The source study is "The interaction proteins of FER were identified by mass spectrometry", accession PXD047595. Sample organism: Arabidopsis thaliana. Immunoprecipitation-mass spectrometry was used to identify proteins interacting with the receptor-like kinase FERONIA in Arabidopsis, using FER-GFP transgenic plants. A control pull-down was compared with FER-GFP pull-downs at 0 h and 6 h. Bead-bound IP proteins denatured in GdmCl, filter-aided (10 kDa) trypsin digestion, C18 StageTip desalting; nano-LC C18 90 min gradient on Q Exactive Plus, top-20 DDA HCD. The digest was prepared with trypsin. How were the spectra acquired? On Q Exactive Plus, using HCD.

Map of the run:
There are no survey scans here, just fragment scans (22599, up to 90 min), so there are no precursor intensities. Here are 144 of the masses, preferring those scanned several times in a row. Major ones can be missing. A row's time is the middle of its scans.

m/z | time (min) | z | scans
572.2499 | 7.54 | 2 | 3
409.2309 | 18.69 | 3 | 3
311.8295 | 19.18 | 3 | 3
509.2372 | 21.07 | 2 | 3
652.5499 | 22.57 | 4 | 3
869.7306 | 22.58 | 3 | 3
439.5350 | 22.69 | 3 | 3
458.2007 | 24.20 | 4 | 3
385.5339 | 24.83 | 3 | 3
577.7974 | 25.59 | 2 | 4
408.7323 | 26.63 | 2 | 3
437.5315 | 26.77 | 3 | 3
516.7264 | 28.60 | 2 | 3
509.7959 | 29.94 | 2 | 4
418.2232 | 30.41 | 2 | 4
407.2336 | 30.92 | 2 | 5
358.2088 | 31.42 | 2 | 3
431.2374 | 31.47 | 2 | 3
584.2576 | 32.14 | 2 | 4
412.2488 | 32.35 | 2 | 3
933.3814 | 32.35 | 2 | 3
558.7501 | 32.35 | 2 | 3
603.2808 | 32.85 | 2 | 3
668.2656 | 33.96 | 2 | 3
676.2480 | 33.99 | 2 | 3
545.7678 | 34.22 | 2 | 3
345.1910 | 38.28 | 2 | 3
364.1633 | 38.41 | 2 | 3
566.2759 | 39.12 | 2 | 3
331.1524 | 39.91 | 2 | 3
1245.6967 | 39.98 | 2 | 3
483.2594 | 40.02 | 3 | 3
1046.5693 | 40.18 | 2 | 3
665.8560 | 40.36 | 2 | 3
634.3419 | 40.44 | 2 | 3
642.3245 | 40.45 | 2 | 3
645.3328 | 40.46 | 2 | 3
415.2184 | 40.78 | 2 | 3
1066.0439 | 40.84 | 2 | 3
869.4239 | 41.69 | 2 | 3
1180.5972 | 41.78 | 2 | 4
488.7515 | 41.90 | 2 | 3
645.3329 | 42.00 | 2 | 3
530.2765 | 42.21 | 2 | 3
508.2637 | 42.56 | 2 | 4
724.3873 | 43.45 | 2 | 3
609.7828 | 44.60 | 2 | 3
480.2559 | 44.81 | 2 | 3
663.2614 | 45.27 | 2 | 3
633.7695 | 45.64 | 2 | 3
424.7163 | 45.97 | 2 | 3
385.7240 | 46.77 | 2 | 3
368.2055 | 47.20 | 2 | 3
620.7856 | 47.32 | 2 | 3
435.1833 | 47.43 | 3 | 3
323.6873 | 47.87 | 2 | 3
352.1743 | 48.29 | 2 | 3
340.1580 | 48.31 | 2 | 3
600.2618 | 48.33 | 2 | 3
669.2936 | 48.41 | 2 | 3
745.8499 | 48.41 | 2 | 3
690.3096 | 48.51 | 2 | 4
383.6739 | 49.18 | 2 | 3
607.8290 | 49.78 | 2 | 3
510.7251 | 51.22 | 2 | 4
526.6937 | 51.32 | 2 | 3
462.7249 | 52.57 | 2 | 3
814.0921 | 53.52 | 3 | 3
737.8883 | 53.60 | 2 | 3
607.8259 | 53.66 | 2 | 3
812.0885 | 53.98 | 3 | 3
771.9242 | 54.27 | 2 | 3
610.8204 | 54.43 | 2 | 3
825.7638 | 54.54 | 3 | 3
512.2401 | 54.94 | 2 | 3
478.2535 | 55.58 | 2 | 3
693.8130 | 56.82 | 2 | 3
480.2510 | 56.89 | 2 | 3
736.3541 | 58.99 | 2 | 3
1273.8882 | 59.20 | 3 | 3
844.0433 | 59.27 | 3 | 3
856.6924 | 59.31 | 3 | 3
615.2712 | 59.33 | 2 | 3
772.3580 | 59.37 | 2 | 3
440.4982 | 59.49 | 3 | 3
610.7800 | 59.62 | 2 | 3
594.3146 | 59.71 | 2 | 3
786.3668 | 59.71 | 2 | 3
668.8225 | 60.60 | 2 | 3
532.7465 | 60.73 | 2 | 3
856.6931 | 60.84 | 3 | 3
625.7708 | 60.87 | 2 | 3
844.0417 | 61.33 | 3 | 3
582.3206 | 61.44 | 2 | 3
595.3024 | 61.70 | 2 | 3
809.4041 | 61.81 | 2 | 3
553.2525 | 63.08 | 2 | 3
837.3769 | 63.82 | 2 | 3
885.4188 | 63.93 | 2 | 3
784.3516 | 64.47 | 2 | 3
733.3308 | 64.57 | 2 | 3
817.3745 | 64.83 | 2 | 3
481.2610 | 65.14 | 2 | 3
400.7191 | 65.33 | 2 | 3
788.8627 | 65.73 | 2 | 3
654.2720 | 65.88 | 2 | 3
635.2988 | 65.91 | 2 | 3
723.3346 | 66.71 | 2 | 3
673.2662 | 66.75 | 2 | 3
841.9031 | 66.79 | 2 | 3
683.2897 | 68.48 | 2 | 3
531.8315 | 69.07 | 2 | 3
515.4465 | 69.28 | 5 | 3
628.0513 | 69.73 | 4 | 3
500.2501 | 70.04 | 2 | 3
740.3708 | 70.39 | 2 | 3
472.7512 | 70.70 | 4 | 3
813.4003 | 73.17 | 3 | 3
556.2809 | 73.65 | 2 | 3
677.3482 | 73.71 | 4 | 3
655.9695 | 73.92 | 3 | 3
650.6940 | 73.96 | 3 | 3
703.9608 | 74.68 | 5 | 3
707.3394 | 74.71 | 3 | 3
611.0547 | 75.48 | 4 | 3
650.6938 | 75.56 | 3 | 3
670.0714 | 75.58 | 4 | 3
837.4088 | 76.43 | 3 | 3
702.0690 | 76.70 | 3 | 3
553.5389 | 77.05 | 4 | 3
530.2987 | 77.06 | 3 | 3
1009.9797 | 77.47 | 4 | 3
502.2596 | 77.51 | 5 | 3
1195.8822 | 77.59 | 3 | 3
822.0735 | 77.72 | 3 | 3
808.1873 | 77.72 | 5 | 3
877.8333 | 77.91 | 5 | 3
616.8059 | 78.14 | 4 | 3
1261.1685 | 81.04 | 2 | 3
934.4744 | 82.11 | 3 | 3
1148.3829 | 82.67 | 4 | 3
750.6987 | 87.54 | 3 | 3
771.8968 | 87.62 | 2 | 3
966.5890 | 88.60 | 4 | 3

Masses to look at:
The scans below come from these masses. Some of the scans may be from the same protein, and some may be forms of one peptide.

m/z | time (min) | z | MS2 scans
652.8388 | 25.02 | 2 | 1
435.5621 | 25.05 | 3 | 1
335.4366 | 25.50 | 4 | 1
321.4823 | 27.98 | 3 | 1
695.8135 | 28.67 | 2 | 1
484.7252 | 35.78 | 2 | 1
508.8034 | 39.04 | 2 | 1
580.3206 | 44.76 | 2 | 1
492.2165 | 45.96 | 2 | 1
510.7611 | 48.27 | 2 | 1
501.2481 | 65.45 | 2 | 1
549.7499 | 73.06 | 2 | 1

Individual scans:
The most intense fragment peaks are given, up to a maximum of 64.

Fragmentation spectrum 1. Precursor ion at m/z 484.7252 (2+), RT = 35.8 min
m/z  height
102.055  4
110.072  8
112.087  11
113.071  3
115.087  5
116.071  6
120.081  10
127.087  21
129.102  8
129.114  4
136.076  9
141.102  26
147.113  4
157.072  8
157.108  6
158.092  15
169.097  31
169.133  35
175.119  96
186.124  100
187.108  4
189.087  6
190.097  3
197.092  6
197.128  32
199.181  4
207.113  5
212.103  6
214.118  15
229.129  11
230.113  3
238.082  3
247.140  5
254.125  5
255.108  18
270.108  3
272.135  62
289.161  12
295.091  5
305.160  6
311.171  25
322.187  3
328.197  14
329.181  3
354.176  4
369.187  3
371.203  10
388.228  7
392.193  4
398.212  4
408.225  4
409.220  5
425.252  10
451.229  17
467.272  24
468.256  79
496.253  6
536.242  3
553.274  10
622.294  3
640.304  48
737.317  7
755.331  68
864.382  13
Top candidate: NVDSGSSFR (high)
Protein: DEAD-box ATP-dependent RNA helicase 26 (RH26, Q9FNM7)
Explained peaks: {"175.119": "y1", "322.187": "y2", "409.220": "y3", "496.253": "y4", "553.274": "y5", "640.304": "y6", "755.331": "y7", "214.118": "b2", "157.108": "y1-H2O", "158.092": "y1-NH3", "305.160": "y2-NH3", "392.193": "y3-NH3", "536.242": "y5-NH3", "622.294": "y6-H2O", "737.317": "y7-H2O", "197.092": "b2-NH3", "186.124": "a2", "112.087": "Imm-R-NH3", "120.081": "Imm-F", "129.114": "Imm-R"}

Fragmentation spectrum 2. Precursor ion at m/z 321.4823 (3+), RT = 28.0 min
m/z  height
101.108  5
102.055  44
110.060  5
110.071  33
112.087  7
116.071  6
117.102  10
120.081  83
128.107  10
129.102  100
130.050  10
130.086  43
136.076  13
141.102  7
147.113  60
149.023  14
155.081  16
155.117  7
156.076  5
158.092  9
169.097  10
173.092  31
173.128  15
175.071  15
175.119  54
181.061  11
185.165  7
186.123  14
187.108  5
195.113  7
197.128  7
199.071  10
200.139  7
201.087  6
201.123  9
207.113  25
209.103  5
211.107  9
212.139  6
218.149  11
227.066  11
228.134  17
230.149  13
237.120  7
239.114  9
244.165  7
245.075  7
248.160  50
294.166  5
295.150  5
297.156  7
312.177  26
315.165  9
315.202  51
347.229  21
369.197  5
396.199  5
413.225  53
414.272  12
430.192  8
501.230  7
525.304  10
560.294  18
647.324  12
Top candidate: AEDSFTHR (high)
Protein: Aspartate--tRNA ligase 2, cytoplasmic (IBI1, Q9M084) (or a close relative)
Explained peaks: {"175.119": "y1", "312.177": "y2", "413.225": "y3", "560.294": "y4", "647.324": "y5", "201.087": "b2", "158.092": "y1-NH3", "294.166": "y2-H2O", "295.150": "y2-NH3", "396.199": "y3-NH3", "315.165": "y5-H2O²⁺", "173.092": "a2", "102.055": "Imm-E", "110.071": "Imm-H", "112.087": "Imm-R-NH3", "120.081": "Imm-F"}

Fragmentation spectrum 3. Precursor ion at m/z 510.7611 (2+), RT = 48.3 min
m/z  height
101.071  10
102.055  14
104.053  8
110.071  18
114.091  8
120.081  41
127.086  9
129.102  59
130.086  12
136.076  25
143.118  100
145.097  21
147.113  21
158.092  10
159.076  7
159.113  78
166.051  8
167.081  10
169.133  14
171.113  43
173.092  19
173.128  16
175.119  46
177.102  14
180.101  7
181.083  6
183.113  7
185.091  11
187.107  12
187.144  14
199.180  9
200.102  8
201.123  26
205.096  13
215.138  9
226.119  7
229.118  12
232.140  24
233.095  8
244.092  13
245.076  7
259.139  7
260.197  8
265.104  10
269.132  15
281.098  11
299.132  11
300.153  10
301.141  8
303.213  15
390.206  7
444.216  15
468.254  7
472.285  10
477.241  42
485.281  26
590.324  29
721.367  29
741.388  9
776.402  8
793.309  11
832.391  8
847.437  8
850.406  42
Top candidate: AVEMLSNTR (high)
Protein: hypothetical protein (AT9943_LOCUS1658, A0A7G2DWH1)
Explained peaks: {"175.119": "y1", "390.206": "y3", "477.241": "y4", "590.324": "y5", "721.367": "y6", "850.406": "y7", "171.113": "b2", "300.153": "b3", "158.092": "y1-NH3", "259.139": "y2-NH3", "832.391": "y7-H2O", "143.118": "a2", "102.055": "Imm-E", "104.053": "Imm-M"}

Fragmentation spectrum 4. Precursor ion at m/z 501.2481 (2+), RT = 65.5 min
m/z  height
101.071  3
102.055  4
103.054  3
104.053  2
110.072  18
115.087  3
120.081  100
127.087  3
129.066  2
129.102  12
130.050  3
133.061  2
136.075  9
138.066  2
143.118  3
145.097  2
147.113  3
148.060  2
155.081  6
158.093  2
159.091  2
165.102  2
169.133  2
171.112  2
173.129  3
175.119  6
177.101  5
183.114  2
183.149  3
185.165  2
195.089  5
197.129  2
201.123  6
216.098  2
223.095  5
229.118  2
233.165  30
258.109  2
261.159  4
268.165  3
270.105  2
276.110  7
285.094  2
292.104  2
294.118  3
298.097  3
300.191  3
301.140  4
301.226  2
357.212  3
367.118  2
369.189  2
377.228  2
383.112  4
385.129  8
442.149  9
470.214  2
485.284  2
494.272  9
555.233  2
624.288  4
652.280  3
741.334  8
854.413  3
Top candidate: FLSC[Carbamidomethyl]HGPLA (medium)
Protein: Large ribosomal subunit protein uL16z (RPL10A, Q93VT9) (or a close relative), if the peptide is right
Explained peaks: {"300.191": "y3", "357.212": "y4", "494.272": "y5", "741.334": "y7", "854.413": "y8", "261.159": "b2", "233.165": "a2", "127.087": "internal-GP-CO", "155.081": "internal-GP", "173.129": "internal-LS-CO", "183.114": "internal-LS-H2O", "195.089": "internal-HG", "201.123": "internal-LS", "268.165": "internal-GPL", "298.097": "internal-C[Carbamidomethyl]H", "367.118": "internal-SC[Carbamidomethyl]H-H2O", "385.129": "internal-SC[Carbamidomethyl]H", "442.149": "internal-SC[Carbamidomethyl]HG", "110.072": "Imm-H", "120.081": "Imm-F"}

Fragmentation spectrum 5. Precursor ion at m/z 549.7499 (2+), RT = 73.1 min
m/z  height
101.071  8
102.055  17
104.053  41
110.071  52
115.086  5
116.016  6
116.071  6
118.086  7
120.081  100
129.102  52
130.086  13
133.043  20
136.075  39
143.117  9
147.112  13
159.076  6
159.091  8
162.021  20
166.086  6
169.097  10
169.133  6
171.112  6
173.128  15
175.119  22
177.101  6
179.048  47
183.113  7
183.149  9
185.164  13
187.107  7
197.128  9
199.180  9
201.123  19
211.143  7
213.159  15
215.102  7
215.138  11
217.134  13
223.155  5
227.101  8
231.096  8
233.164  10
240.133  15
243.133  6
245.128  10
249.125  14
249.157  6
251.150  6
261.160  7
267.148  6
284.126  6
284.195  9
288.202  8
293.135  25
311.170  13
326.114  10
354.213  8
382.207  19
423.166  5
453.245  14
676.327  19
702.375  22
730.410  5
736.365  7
Top candidate: KGVDEFPFC[Carbamidomethyl] (low)
Protein: Large ribosomal subunit protein uL16z (RPL10A, Q93VT9) (or a close relative), if the peptide is right
Explained peaks: {"179.048": "y1", "326.114": "y2", "423.166": "y3", "676.327": "b6", "169.097": "b2-NH3", "382.207": "b4-H2O", "102.055": "Imm-E", "120.081": "Imm-F", "133.043": "Imm-C(cam)"}

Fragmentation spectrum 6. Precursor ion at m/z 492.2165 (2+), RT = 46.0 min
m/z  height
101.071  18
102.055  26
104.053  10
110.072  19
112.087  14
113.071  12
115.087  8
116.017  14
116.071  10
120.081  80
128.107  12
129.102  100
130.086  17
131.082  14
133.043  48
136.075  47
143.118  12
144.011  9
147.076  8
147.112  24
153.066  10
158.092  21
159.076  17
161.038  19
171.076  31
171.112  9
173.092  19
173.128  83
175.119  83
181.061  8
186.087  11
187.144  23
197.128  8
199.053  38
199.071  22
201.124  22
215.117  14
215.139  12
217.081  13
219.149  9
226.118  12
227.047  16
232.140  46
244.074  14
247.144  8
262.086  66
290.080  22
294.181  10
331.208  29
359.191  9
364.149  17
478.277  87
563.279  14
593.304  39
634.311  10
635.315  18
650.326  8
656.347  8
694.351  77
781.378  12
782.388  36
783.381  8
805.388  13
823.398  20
Top candidate: C[Carbamidomethyl]ETDFVGR (high)
Protein: Polyprotein of EF-Ts, chloroplastic (PETs, Q9SZD6)
Explained peaks: {"175.119": "y1", "232.140": "y2", "331.208": "y3", "478.277": "y4", "593.304": "y5", "694.351": "y6", "823.398": "y7", "290.080": "b2", "158.092": "y1-NH3", "215.117": "y2-NH3", "805.388": "y7-H2O", "133.043": "a1", "262.086": "a2", "199.071": "internal-TD-H2O", "217.081": "internal-TD", "219.149": "internal-FV-CO", "247.144": "internal-FV", "364.149": "internal-TDF", "102.055": "Imm-E", "112.087": "Imm-R-NH3", "120.081": "Imm-F"}

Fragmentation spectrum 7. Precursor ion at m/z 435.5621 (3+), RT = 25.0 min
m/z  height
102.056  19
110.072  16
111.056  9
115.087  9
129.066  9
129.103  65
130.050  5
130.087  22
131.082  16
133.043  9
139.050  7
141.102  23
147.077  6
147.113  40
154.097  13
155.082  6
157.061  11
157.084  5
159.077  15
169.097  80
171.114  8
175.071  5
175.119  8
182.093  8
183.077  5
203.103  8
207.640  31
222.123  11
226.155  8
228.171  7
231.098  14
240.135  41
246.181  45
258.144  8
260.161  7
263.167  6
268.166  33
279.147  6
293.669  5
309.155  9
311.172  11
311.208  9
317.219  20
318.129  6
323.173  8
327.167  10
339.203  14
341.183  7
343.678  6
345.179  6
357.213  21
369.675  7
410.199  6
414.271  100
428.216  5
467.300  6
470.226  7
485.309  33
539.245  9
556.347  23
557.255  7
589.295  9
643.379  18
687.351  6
Top candidate: EKTESSSAAPAVK (high)
Protein: Photosystem I reaction center subunit II-2, chloroplastic (PSAD2, Q9SA56)
Explained peaks: {"147.113": "y1", "246.181": "y2", "317.219": "y3", "414.271": "y4", "207.640": "y4²⁺", "485.309": "y5", "556.347": "y6", "643.379": "y7", "258.144": "b2", "129.103": "y1-H2O", "130.087": "y1-NH3", "228.171": "y2-H2O", "240.135": "b2-H2O", "341.183": "b3-H2O", "470.226": "b4-H2O", "557.255": "b5-H2O", "102.056": "a1", "131.082": "internal-SA-CO", "141.102": "internal-AP-CO", "147.077": "internal-SS-CO", "157.061": "internal-SS-H2O", "159.077": "internal-SA", "169.097": "internal-AP", "171.114": "internal-AV", "175.071": "internal-SS", "203.103": "internal-TE-CO", "231.098": "internal-TE", "268.166": "internal-PAV", "311.172": "internal-AAPA", "318.129": "internal-TES", "327.167": "internal-SAAP", "339.203": "internal-APAV"}

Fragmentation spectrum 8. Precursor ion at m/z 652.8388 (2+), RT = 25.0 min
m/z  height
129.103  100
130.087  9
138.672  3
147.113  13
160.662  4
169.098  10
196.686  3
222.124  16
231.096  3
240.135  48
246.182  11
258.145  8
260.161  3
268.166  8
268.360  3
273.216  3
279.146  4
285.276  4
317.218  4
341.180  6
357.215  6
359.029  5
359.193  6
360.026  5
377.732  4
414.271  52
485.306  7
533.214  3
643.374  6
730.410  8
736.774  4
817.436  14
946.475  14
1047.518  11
The same neutral mass as scan 7, in a different charge state and at about the same time. Shared peaks include scan 7's b2, y1, y2, y3, y4, y5 and y7.
Top candidate: EKTESSSAAPAVK (high)
Protein: Photosystem I reaction center subunit II-2, chloroplastic (PSAD2, Q9SA56)
Explained peaks: {"147.113": "y1", "246.182": "y2", "317.218": "y3", "414.271": "y4", "485.306": "y5", "643.374": "y7", "730.410": "y8", "817.436": "y9", "946.475": "y10", "1047.518": "y11", "258.145": "b2", "359.193": "b3", "129.103": "y1-H2O", "130.087": "y1-NH3", "240.135": "b2-H2O", "341.180": "b3-H2O", "169.098": "internal-AP", "231.096": "internal-TE", "268.166": "internal-PAV"}

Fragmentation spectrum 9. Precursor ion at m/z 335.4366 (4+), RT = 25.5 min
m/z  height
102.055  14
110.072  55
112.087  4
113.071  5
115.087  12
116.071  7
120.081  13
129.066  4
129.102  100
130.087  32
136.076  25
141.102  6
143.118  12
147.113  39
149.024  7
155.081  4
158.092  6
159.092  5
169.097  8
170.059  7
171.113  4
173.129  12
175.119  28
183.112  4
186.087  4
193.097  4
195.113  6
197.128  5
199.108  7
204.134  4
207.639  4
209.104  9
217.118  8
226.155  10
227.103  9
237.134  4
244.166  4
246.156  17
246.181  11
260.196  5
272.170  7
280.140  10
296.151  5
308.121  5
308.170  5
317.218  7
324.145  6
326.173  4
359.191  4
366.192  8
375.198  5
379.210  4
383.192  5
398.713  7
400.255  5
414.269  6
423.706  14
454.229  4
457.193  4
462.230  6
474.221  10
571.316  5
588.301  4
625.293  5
Top candidate: KTEDPKPEPAVK (high)
Protein: Protein REDUCED CHLOROPLAST COVERAGE 2 (REC2, F4JKH6)
Explained peaks: {"147.113": "y1", "246.181": "y2", "317.218": "y3", "414.269": "y4", "207.639": "y4²⁺", "359.191": "b3", "474.221": "b4", "398.713": "b7²⁺", "129.102": "y1-H2O", "130.087": "y1-NH3", "457.193": "b4-NH3", "454.229": "b8-H2O²⁺", "588.301": "b11-NH3²⁺", "102.055": "Imm-E"}
Likely co-fragmented peptide: AAHVYSEAR (3+), giving y1 175.119, y2 246.156, b3 280.140, y3 375.198, b4 379.210, y4 462.230, y5 625.293

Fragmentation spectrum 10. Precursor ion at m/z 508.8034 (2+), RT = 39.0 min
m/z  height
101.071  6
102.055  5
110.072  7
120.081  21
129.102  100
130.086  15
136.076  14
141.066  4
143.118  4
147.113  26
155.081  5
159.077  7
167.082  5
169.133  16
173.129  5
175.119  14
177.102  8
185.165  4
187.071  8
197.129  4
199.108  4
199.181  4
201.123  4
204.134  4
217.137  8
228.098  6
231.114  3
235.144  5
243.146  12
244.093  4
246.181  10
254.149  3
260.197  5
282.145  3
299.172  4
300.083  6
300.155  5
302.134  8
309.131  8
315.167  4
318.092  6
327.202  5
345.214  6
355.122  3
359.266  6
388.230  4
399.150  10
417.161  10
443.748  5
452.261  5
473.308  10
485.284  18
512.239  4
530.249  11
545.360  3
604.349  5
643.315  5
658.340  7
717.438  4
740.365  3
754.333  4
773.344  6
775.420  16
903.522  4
Top candidate: IKDDSVLVK (high)
Protein: Polyprotein of EF-Ts, chloroplastic (PETs, Q9SZD6)
Explained peaks: {"147.113": "y1", "246.181": "y2", "359.266": "y3", "545.360": "y5", "775.420": "y7", "903.522": "y8", "452.261": "y8²⁺", "658.340": "b6", "129.102": "y1-H2O", "130.086": "y1-NH3", "443.748": "y8-NH3²⁺"}

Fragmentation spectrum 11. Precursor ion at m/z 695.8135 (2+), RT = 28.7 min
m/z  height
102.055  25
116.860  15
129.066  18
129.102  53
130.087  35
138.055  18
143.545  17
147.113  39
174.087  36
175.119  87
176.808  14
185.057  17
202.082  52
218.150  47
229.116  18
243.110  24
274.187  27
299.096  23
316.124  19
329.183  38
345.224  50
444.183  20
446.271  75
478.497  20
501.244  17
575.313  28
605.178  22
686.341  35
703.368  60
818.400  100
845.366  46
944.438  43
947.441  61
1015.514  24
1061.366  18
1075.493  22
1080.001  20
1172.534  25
Top candidate: NSNQEDQETAVR (high)
Protein: Villin-3 (VLN3, O81645)
Explained peaks: {"175.119": "y1", "274.187": "y2", "345.224": "y3", "446.271": "y4", "575.313": "y5", "703.368": "y6", "818.400": "y7", "947.441": "y8", "1075.493": "y9", "202.082": "b2", "316.124": "b3", "444.183": "b4", "686.341": "y6-NH3", "185.057": "b2-NH3", "299.096": "b3-NH3", "174.087": "a2", "243.110": "internal-NQ", "102.055": "Imm-E"}

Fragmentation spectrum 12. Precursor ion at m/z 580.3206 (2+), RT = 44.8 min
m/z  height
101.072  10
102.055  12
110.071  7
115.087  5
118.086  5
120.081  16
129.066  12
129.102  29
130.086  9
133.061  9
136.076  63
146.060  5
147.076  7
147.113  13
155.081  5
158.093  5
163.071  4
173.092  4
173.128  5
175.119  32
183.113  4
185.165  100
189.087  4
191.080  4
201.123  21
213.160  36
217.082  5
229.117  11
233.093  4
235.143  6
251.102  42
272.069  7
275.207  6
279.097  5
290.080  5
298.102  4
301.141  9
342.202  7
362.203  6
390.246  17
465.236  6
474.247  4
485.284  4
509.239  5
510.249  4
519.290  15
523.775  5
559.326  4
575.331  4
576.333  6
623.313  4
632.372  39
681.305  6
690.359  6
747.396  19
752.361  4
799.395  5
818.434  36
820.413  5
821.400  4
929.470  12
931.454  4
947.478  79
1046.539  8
Top candidate: LVEADIESKR (high)
Protein: Polyprotein of EF-Ts, chloroplastic (PETs, Q9SZD6)
Explained peaks: {"175.119": "y1", "390.246": "y3", "519.290": "y4", "632.372": "y5", "747.396": "y6", "818.434": "y7", "947.478": "y8", "474.247": "y8²⁺", "1046.539": "y9", "523.775": "y9²⁺", "213.160": "b2", "342.202": "b3", "158.093": "y1-NH3", "929.470": "y8-H2O", "465.236": "y8-H2O²⁺", "510.249": "b5-H2O", "185.165": "a2", "189.087": "internal-ES-CO", "201.123": "internal-VE-CO", "217.082": "internal-ES", "229.117": "internal-VE", "102.055": "Imm-E"}

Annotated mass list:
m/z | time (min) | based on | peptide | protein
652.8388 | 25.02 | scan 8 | EKTESSSAAPAVK | PSAD2
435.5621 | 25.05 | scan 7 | EKTESSSAAPAVK | PSAD2
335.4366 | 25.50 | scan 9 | KTEDPKPEPAVK | REC2
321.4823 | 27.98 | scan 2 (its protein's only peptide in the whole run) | AEDSFTHR | IBI1 (or a close relative) (rests on one peptide)
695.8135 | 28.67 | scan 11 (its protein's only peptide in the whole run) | NSNQEDQETAVR | VLN3 (rests on one peptide)
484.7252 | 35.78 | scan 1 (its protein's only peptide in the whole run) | NVDSGSSFR | RH26 (rests on one peptide)
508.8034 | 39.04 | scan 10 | IKDDSVLVK | PETs
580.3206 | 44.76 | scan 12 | LVEADIESKR | PETs
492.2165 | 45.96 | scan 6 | C[Carbamidomethyl]ETDFVGR | PETs
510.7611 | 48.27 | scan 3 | AVEMLSNTR | hypothetical protein (A0A7G2DWH1)
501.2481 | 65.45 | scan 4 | FLSC[Carbamidomethyl]HGPLA (uncertain) | RPL10A (or a close relative), if the peptide is right
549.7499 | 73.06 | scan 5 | KGVDEFPFC[Carbamidomethyl] (only a guess) | RPL10A (or a close relative), if the peptide is right

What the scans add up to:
- Scans 6, 10 and 12: 3 peptides of Polyprotein of EF-Ts, chloroplastic (PETs, Q9SZD6). These scans cover residues 190-199, 832-839 and 917-925 of its 953 residues.